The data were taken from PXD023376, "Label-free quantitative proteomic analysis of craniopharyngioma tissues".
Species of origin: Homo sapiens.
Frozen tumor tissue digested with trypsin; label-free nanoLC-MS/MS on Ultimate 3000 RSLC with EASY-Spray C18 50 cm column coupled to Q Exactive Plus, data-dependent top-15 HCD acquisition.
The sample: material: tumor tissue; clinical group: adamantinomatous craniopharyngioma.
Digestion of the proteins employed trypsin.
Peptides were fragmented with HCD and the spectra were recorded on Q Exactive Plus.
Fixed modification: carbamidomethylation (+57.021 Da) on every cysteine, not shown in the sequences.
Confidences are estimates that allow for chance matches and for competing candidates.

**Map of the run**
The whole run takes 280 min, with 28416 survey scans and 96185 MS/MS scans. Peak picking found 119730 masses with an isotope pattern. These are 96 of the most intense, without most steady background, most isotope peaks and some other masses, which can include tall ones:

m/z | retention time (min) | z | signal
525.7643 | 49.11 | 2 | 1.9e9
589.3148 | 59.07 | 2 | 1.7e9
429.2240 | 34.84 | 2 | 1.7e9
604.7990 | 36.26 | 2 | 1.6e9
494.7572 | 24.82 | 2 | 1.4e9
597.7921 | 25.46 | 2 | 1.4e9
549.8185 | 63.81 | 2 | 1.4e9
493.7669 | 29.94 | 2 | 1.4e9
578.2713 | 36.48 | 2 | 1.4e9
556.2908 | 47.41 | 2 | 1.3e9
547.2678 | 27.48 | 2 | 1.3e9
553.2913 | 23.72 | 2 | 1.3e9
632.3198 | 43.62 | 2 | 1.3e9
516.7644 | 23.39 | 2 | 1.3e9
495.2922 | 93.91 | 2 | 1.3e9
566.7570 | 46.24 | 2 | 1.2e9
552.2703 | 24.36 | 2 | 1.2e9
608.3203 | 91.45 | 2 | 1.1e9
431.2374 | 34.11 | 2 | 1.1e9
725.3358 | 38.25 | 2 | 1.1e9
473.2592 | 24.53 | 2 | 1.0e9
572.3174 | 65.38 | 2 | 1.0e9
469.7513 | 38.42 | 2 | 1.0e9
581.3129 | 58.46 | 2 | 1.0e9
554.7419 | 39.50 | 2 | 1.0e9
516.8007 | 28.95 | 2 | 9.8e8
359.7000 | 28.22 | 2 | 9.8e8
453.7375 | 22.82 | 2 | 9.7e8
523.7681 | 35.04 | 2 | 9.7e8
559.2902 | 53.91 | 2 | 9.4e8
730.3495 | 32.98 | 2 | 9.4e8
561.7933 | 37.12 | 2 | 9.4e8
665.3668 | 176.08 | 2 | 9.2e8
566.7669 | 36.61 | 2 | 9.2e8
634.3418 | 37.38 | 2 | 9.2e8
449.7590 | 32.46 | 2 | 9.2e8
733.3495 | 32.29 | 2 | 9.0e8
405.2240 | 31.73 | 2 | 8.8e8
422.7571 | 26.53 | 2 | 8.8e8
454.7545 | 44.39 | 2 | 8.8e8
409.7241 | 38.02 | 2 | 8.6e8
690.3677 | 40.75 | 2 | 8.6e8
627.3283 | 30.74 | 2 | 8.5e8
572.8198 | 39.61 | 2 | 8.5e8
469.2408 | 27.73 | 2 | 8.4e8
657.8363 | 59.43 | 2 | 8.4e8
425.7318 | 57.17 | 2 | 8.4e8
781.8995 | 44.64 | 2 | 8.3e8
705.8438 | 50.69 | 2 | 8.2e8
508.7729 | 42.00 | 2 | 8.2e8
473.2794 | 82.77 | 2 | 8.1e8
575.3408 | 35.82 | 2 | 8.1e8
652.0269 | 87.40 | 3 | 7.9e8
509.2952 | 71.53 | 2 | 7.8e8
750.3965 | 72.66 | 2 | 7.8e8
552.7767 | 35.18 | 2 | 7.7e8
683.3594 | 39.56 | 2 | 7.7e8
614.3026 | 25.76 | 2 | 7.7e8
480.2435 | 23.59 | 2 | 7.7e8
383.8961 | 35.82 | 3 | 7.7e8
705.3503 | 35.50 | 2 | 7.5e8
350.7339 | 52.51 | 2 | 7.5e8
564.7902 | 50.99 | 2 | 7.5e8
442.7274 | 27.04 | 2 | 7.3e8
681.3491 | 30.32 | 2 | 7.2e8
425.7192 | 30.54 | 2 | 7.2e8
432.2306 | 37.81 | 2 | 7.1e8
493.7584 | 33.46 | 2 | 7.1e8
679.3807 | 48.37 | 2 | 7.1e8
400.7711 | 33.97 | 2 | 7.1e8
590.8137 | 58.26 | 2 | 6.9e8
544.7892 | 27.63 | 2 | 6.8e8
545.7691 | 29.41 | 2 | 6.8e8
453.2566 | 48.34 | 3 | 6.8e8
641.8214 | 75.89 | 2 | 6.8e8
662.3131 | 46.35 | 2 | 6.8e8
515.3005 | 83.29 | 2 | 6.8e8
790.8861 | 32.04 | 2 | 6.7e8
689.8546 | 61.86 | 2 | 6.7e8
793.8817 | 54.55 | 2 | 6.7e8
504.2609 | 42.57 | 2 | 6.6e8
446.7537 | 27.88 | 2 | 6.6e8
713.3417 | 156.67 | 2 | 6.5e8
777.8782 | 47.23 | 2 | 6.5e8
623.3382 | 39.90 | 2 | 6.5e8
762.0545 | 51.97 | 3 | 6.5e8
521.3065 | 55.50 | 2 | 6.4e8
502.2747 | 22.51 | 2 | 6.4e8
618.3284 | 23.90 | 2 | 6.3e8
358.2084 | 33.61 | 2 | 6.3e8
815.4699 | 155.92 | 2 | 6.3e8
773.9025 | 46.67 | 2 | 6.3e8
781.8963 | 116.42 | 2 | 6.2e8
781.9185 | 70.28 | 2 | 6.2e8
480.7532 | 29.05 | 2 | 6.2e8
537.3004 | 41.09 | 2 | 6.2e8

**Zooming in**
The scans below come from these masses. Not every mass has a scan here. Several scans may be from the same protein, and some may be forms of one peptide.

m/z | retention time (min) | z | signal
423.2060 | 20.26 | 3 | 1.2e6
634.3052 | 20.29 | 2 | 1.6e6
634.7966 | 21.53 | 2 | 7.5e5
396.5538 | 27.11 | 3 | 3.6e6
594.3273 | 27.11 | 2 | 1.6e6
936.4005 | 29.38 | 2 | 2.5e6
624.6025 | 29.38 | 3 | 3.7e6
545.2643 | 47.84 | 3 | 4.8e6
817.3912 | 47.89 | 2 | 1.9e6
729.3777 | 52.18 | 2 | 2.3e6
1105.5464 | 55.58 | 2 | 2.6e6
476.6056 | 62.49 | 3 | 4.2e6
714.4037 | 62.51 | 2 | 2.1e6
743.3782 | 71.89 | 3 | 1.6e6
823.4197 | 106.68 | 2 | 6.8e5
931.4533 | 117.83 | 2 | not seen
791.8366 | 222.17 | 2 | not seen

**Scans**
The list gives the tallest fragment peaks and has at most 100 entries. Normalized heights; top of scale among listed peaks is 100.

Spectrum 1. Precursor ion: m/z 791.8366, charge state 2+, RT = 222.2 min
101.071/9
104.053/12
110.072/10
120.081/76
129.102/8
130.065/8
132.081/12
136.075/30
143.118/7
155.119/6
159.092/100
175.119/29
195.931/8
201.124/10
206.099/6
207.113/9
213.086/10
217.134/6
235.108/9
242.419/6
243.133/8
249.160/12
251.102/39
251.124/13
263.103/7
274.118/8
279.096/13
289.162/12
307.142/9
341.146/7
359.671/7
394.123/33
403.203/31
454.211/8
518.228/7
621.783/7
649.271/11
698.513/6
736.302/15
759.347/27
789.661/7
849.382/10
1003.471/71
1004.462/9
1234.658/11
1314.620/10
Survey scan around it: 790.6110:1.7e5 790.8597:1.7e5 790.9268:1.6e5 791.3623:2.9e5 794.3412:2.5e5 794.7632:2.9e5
Fragment assignments: 120.08 Imm-F; 129.10 y1-H2O; 136.08 Imm-Y; 159.09 Imm-W; 251.10 a2; 279.10 b2; 307.14 y2; 394.12 b3; 454.21 y3; 759.35 y6; 1003.47 y8
Best match: DYDWPFGTFFCK
Posterior probability: 0.99
Competing matches: none
Source protein: Apelin receptor (APLNR, P35414)

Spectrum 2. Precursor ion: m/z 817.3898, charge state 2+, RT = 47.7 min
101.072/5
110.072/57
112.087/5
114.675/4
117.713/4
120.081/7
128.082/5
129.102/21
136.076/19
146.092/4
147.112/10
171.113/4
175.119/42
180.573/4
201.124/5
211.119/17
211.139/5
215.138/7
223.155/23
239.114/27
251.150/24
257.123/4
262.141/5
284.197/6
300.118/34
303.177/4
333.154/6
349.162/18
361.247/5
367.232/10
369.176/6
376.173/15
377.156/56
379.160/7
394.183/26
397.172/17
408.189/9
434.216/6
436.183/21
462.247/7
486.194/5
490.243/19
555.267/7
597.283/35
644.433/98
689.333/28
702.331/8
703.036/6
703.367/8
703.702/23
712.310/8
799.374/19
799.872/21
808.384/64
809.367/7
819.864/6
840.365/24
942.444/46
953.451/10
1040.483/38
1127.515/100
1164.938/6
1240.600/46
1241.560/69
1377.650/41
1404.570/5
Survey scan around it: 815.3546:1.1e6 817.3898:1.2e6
Fragment assignments: 101.07 a1; 110.07 Imm-H; 112.09 Imm-R-NH3; 136.08 Imm-Y; 175.12 y1; 201.12 internal LS; 223.16 internal HL-CO; 239.11 b2-H2O; 251.15 internal HL; 257.12 b2; 303.18 y2; 376.17 b3-H2O; 377.16 b3-NH3; 394.18 b3; 434.22 y3; 490.24 b4-NH3; 597.28 y4; 689.33 y11^2; 712.31 y5; 808.38 parent-H2O^2; 840.37 y6; 953.45 y7; 1040.48 y8; 1127.52 y9; 1240.60 y10; 1377.65 y11
Best match: QQHLSSLQDYMQR
Posterior probability: 0.99
Competing matches: none
Source protein: Periplakin (PPL, O60437)

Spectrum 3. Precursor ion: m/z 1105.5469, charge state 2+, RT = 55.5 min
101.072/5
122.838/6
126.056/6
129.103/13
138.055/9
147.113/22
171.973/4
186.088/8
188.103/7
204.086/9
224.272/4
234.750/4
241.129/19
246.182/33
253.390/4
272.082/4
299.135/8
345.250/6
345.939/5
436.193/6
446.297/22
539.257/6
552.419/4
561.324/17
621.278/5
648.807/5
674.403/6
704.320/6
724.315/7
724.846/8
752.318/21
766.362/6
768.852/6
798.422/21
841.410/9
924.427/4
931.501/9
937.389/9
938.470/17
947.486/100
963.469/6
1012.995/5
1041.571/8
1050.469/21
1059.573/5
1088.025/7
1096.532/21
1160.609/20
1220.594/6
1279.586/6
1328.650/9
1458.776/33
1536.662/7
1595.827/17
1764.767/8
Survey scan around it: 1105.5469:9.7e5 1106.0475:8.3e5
Fragment assignments: 101.07 a2; 129.10 y1-H2O; 147.11 y1; 186.09 b3; 246.18 y2; 299.14 internal P[Oxidation]GQ; 345.25 y3; 436.19 internal P[Oxidation]GQH; 446.30 y4; 561.32 y5; 674.40 y6; 704.32 b14^2; 724.32 a8; 752.32 b8; 768.85 b15^2; 798.42 y14^2; 924.43 b18-H2O^2; 931.50 y8; 937.39 b10; 938.47 y17-H2O^2; 947.49 y17^2; 1013.00 y18^2; 1041.57 y9-H2O; 1050.47 b11; 1059.57 y9; 1096.53 parent-H2O^2; 1160.61 y10; 1279.59 b13; 1458.78 y13; 1536.66 b15; 1595.83 y14; 1764.77 b17
Best match: GAGMP[Oxidation]GQHGQITQQELDTVVK
Posterior probability: 0.65
Competing matches: GAGM[Oxidation]PGQHGQITQQELDTVVK (prob. 0.35)
Source protein: Protein ERGIC-53 (LMAN1, P49257)

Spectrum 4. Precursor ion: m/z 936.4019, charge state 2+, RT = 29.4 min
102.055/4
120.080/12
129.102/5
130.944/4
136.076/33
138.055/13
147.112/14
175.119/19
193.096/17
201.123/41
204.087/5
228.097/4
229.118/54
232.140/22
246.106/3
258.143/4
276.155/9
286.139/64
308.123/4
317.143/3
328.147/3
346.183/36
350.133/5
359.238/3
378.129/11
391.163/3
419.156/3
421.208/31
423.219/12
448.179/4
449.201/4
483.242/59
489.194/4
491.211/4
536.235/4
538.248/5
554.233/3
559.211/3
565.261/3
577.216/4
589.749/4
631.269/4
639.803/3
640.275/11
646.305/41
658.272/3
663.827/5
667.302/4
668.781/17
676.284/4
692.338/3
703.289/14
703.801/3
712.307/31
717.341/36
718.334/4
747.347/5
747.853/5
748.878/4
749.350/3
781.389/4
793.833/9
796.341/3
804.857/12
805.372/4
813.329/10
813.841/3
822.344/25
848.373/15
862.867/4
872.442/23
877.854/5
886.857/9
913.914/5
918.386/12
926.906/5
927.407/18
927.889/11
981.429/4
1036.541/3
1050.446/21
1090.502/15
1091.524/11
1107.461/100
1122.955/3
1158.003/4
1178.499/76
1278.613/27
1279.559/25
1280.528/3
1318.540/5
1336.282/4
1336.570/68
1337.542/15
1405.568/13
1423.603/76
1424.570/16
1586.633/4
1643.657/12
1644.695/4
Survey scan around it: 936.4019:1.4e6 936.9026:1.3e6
Fragment assignments: 102.06 Imm-E; 136.08 Imm-Y; 175.12 y1; 201.12 a2; 228.10 internal SGT-H2O; 229.12 b2; 232.14 y2; 246.11 internal SGT; 258.14 a3; 286.14 b3; 308.12 internal GYS; 317.14 internal SGTA; 346.18 y3; 350.13 internal EGY; 421.21 a4; 449.20 b4; 483.24 y4; 536.24 b5; 554.23 y10^2; 589.75 y11^2; 631.27 y12-H2O^2; 640.28 y12^2; 646.31 y5; 668.78 y13^2; 676.28 b7-H2O; 703.29 y14-H2O^2; 703.80 y14-NH3^2; 712.31 y14^2; 717.34 y6; 793.83 y15^2; 813.33 y16-H2O^2; 813.84 y16-NH3^2; 822.34 y16^2; 848.37 y7; 877.85 y17-H2O^2; 886.86 y17^2; 918.39 y8-NH3; 927.41 parent-H2O^2; 927.89 parent-NH3^2; 1050.45 y9; 1107.46 y10; 1178.50 y11; 1279.56 y12; 1318.54 y13-H2O; 1336.57 y13; 1423.60 y14
Best match: VEGYSGTAGDSMAYHNGR
Posterior probability: 0.99
Competing matches: none
Source protein: Tenascin (TNC, P24821)

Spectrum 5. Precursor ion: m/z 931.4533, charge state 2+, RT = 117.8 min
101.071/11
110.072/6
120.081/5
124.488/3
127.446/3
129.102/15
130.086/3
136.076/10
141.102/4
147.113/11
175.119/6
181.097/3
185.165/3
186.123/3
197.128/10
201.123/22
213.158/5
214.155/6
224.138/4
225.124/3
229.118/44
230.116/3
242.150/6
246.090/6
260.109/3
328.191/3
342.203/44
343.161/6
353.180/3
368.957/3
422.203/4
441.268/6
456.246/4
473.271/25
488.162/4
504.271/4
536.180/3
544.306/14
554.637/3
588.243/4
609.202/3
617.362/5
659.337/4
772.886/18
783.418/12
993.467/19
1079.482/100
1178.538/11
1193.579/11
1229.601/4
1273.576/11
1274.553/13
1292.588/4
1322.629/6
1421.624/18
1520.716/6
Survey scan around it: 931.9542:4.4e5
Fragment assignments: 101.07 Imm-Q; 129.10 y1-H2O; 130.09 y1-NH3; 136.08 Imm-Y; 147.11 y1; 185.17 internal LV-CO; 197.13 internal VP; 201.12 a2; 213.16 internal LV; 229.12 b2; 342.20 b3; 343.16 internal VEN; 441.27 b4; 456.25 y4-NH3; 473.27 y4; 536.18 internal PYCD; 544.31 y5; 659.34 y6; 783.42 b7; 1079.48 y9; 1178.54 y10; 1292.59 y11; 1421.62 y12; 1520.72 y13
Best match: DLLVENVPYCDAPTQK
Posterior probability: 0.99
Competing matches: none
Source protein: Complex III assembly factor LYRM7 (LYRM7, Q5U5X0)

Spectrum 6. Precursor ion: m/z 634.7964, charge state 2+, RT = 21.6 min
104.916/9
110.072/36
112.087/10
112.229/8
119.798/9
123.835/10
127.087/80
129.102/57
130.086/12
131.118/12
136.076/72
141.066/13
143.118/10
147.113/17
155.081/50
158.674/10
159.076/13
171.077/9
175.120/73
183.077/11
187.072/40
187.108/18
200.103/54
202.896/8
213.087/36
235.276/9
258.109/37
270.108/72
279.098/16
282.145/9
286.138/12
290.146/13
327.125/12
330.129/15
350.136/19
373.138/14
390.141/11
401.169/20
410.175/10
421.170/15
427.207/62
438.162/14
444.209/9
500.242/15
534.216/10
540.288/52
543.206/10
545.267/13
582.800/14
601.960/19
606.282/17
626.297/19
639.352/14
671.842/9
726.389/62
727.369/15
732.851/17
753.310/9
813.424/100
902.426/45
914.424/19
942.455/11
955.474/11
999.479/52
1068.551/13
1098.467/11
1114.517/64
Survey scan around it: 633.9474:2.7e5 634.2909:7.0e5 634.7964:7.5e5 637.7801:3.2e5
Fragment assignments: 110.07 Imm-H; 112.09 Imm-R-NH3; 127.09 a2; 155.08 b2; 159.08 internal GE-CO; 175.12 y1; 187.07 internal GE; 187.11 internal SV; 213.09 internal PN[Deamidated]; 270.11 b3; 290.15 y2; 327.13 b4; 410.18 y3-NH3; 427.21 y3; 438.16 b5-H2O; 500.24 y9^2; 540.29 y4; 543.21 b6; 606.28 y11^2; 639.35 y5; 726.39 y6; 813.42 y7; 942.46 y8; 999.48 y9; 1114.52 y10
Best match: GPN[Deamidated]GESSVIHDR
Posterior probability: 0.99
Competing matches: none
Source protein: Periplakin (PPL, O60437)

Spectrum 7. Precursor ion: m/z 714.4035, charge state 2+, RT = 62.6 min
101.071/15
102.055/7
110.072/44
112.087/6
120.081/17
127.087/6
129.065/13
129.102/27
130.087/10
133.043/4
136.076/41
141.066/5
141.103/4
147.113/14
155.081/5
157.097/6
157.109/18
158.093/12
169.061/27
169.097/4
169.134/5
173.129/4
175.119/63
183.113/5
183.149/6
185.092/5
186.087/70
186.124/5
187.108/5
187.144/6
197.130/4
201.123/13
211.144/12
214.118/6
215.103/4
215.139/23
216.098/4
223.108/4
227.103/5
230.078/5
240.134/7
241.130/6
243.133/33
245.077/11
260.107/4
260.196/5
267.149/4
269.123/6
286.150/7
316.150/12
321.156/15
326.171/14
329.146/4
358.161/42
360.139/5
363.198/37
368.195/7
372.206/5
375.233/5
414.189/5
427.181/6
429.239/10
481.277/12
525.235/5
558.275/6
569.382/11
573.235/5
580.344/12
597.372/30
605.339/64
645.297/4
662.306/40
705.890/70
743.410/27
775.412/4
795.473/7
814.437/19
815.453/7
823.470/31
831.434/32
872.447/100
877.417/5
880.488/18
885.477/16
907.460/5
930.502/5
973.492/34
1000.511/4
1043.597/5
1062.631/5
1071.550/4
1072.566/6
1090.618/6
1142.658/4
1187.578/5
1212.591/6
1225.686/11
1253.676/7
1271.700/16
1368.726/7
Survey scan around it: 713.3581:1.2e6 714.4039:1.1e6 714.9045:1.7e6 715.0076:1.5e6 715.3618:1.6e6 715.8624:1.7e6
Fragment assignments: 102.06 Imm-E; 112.09 Imm-R-NH3; 136.08 Imm-Y; 157.11 y1-H2O; 158.09 y1-NH3; 175.12 y1; 269.12 b2-NH3; 286.15 b2; 321.16 y2-NH3; 326.17 internal VPE; 368.20 b3-NH3; 481.28 b4-NH3; 580.34 b5-NH3; 597.37 b5; 605.34 y5; 705.89 parent-NH3^2; 795.47 a7; 823.47 b7; 831.43 y7; 880.49 b8; 930.50 y8; 1043.60 y9; 1062.63 a10; 1090.62 b10; 1142.66 y10; 1225.69 a11; 1253.68 b11; 1271.70 y11
Best match: REVLVPEGPLYR
Posterior probability: 0.99
Competing matches: none
Source protein: Immunoglobulin superfamily member 8 (IGSF8, Q969P0)

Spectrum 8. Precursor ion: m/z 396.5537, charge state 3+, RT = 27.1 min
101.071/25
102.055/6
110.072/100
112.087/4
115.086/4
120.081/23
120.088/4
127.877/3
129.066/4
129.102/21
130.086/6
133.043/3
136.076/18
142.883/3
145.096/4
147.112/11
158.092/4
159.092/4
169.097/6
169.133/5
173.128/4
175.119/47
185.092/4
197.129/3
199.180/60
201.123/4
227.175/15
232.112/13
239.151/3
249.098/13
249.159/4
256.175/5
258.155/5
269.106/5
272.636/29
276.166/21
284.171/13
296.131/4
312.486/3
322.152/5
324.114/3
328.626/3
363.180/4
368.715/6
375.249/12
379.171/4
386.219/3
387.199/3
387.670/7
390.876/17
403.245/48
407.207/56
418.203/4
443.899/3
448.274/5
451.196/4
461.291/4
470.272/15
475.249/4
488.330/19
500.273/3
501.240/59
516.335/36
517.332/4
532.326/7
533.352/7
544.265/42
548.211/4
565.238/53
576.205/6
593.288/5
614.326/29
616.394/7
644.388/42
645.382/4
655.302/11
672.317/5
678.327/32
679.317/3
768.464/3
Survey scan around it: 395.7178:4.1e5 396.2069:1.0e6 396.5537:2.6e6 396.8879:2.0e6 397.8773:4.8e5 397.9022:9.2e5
Fragment assignments: 101.07 Imm-Q; 110.07 Imm-H; 112.09 Imm-R-NH3; 120.08 Imm-F; 158.09 y1-NH3; 175.12 y1; 239.15 b2-NH3; 256.18 b2; 258.16 y2-H2O; 269.11 internal HM; 272.64 y4^2; 276.17 y2; 375.25 a3; 386.22 b3-NH3; 390.88 parent-NH3^3; 403.25 b3; 407.21 y3; 488.33 a4; 516.34 b4; 544.27 y4; 616.39 a5; 644.39 b5; 655.30 y5-NH3; 672.32 y5
Best match: RVFLQHMTR
Posterior probability: 0.99
Competing matches: none
Source protein: Endoplasmic reticulum metallopeptidase 1 (ERMP1, Q7Z2K6)

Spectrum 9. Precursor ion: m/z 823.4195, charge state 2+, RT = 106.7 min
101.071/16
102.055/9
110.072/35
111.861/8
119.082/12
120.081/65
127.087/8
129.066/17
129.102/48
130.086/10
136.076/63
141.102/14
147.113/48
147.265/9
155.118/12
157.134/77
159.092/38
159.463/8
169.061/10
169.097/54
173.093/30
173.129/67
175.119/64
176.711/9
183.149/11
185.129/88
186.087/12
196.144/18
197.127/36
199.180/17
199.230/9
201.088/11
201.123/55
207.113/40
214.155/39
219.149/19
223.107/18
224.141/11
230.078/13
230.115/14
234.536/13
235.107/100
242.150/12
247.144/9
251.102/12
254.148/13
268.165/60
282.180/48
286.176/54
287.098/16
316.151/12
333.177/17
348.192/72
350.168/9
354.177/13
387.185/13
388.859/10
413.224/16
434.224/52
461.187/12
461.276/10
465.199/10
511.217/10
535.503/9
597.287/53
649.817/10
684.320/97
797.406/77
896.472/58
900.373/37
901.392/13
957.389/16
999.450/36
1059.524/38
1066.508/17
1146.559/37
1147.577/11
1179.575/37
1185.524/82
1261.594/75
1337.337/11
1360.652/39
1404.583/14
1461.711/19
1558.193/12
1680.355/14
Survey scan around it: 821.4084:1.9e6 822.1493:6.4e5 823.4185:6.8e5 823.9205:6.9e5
Fragment assignments: 102.06 Imm-E; 129.10 y1-H2O; 130.09 y1-NH3; 136.08 Imm-Y; 147.11 y1; 157.13 a2; 185.13 b2; 268.17 b3-H2O; 286.18 b3; 316.15 y3-NH3; 333.18 y3; 350.17 internal SYV; 387.19 internal ATVD; 434.22 y4; 465.20 internal VDSY; 597.29 y5; 684.32 y6; 797.41 y7; 896.47 y8; 1146.56 y10; 1261.59 y11; 1360.65 y12; 1461.71 y13
Best match: IATVDSYVISYTGEK
Posterior probability: 0.99
Competing matches: none
Source protein: Tenascin (TNC, P24821)

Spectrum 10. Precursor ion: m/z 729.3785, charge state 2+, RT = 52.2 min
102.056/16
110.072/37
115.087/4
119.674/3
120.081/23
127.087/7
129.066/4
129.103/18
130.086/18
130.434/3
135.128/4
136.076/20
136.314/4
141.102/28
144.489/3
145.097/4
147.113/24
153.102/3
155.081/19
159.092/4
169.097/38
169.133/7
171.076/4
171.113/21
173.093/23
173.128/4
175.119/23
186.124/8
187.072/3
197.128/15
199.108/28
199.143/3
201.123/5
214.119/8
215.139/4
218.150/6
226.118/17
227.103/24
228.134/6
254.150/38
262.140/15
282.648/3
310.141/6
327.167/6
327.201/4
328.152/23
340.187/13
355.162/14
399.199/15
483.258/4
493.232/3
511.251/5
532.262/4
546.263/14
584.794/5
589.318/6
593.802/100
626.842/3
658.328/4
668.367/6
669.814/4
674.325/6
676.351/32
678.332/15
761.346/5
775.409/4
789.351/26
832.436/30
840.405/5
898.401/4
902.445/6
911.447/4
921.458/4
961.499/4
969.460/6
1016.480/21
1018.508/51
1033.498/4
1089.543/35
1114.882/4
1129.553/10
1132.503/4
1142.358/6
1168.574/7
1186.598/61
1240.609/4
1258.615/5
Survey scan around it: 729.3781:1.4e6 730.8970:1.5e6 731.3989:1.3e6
Fragment assignments: 102.06 Imm-E; 129.07 internal AG; 129.10 y1-H2O; 130.09 y1-NH3; 141.10 internal PA-CO; 145.10 a2; 147.11 y1; 155.08 b2-H2O; 169.10 internal PA; 169.13 internal VP-CO; 173.09 b2; 187.07 internal GE; 197.13 internal VP; 201.12 y2-NH3; 218.15 y2; 226.12 internal PAG; 254.15 b3-H2O; 355.16 internal PAGE; 511.25 internal PAGEGV; 584.79 y12-H2O^2; 589.32 y5; 593.80 y12^2; 676.35 y6; 832.44 y8; 1018.51 y10; 1089.54 y11; 1168.57 y12-H2O; 1186.60 y12; 1240.61 b13
Best match: ATVPAGEGVSLEEAK
Posterior probability: 0.99
Competing matches: none
Source protein: Amphiphysin (AMPH, P49418)

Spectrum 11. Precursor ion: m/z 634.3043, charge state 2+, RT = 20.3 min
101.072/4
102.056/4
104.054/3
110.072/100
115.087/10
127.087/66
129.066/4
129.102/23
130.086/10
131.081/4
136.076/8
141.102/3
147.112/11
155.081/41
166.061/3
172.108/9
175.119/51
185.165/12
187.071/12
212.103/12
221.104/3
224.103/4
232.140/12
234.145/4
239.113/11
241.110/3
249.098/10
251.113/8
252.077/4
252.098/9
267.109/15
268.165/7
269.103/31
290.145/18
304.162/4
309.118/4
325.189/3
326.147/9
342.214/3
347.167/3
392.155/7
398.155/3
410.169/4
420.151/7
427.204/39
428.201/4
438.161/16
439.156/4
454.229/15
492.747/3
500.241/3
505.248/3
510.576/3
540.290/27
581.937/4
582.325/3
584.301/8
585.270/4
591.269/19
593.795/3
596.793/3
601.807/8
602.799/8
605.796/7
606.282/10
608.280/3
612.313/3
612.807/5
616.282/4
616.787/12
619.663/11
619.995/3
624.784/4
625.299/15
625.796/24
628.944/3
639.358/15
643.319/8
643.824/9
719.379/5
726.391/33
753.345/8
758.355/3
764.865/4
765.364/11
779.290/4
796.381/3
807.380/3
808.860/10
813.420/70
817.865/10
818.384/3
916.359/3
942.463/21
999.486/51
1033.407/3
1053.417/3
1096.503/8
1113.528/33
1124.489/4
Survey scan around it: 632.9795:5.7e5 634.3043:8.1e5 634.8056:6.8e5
Against scan 6, this peptide measures about 0.98 Da lighter. Shared peaks include that scan's y3, y4, y5, y6, y7, y8, y9 and y9^2. Shifted by that mass, divided by the ion's charge: scan 6's b4 to 326.15, y10 to 1113.53, y11^2 to 605.80.
Fragment assignments: 102.06 Imm-E; 110.07 Imm-H; 127.09 a2; 155.08 b2; 175.12 y1; 187.07 internal GE; 212.10 internal PN; 251.11 b3-H2O; 252.10 b3-NH3; 290.15 y2; 309.12 b4-NH3; 326.15 b4; 427.20 y3; 438.16 b5-NH3; 500.24 y9^2; 540.29 y4; 596.79 y11-H2O^2; 605.80 y11^2; 625.30 parent-H2O^2; 625.80 parent-NH3^2; 639.36 y5; 726.39 y6; 813.42 y7; 942.46 y8; 999.49 y9; 1096.50 y10-NH3; 1113.53 y10
Best match: GPNGESSVIHDR
Posterior probability: 0.99
Competing matches: none
Source protein: Periplakin (PPL, O60437)

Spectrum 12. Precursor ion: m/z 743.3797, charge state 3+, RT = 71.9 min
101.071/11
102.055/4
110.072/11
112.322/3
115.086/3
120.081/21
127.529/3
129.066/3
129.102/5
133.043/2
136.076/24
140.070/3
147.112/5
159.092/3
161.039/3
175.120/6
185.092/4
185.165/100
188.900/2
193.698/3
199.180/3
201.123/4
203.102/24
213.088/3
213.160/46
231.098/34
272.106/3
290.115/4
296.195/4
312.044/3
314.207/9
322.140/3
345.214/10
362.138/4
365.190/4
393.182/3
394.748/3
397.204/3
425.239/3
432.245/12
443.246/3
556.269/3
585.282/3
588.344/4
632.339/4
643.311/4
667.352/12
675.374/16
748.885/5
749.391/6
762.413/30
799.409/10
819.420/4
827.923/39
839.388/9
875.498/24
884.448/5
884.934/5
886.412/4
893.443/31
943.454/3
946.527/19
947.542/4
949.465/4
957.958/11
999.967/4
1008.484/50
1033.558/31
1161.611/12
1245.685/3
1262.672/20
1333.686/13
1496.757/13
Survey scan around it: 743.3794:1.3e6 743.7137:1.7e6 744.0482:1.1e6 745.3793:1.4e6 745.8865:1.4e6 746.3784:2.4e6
Fragment assignments: 101.07 Imm-Q; 102.06 Imm-E; 129.10 y1-H2O; 136.08 Imm-Y; 147.11 y1; 185.17 a2; 201.12 internal VT; 203.10 internal TE-CO; 213.09 internal TE-H2O; 213.16 b2; 231.10 internal TE; 272.11 internal MGT-H2O; 290.12 internal MGT; 296.20 b3-H2O; 314.21 b3; 322.14 internal GTY; 345.21 y3; 362.14 internal TEM; 425.24 b4-H2O; 443.25 b4; 556.27 b5-H2O; 588.34 y5; 667.35 y13^2; 675.37 y6; 748.89 y14^2; 749.39 y14^2 iso1; 762.41 y7; 799.41 y15^2; 819.42 y16-NH3^2; 827.92 y16^2; 875.50 y8; 884.45 y17-H2O^2; 884.93 y17-NH3^2; 893.44 y17^2; 946.53 y9; 949.47 y18-NH3^2; 957.96 y18^2; 999.97 y19-NH3^2; 1008.48 y19^2; 1033.56 y10; 1161.61 y11; 1262.67 y12; 1333.69 y13; 1496.76 y14
Best match: LVTEMGTYATQSALSSSRPTK
Posterior probability: 0.99
Competing matches: none
Source protein: Coatomer subunit beta (COPB1, P53618)

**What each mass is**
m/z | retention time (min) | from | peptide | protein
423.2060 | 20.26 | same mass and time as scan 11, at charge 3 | GPNGESSVIHDR | PPL
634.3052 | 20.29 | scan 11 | GPNGESSVIHDR | PPL
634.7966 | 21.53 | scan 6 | GPN[Deamidated]GESSVIHDR | PPL
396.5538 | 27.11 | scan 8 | RVFLQHMTR | ERMP1
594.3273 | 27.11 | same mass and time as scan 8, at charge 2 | RVFLQHMTR | ERMP1
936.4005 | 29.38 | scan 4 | VEGYSGTAGDSMAYHNGR | TNC
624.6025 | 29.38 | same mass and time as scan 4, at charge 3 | VEGYSGTAGDSMAYHNGR | TNC
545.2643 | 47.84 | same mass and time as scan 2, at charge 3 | QQHLSSLQDYMQR | PPL
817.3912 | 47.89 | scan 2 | QQHLSSLQDYMQR | PPL
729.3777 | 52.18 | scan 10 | ATVPAGEGVSLEEAK | AMPH
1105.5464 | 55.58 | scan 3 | GAGMP[Oxidation]GQHGQITQQELDTVVK (site uncertain) | LMAN1
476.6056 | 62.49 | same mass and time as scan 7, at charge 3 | REVLVPEGPLYR | IGSF8
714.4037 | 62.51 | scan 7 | REVLVPEGPLYR | IGSF8
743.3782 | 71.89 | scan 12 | LVTEMGTYATQSALSSSRPTK | COPB1
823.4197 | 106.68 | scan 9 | IATVDSYVISYTGEK | TNC
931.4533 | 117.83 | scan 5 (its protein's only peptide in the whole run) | DLLVENVPYCDAPTQK | LYRM7 (rests on one peptide)
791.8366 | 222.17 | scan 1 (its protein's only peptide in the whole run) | DYDWPFGTFFCK | APLNR (rests on one peptide)

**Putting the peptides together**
- Scans 2, 6 and 11: 2 peptides of Periplakin (PPL, O60437). These scans cover residues 209-221 and 1702-1713 of its 1756 residues.
- Scans 4 and 9: 2 peptides of Tenascin (TNC, P24821). These scans cover residues 1823-1837 and 2103-2120 of its 2201 residues.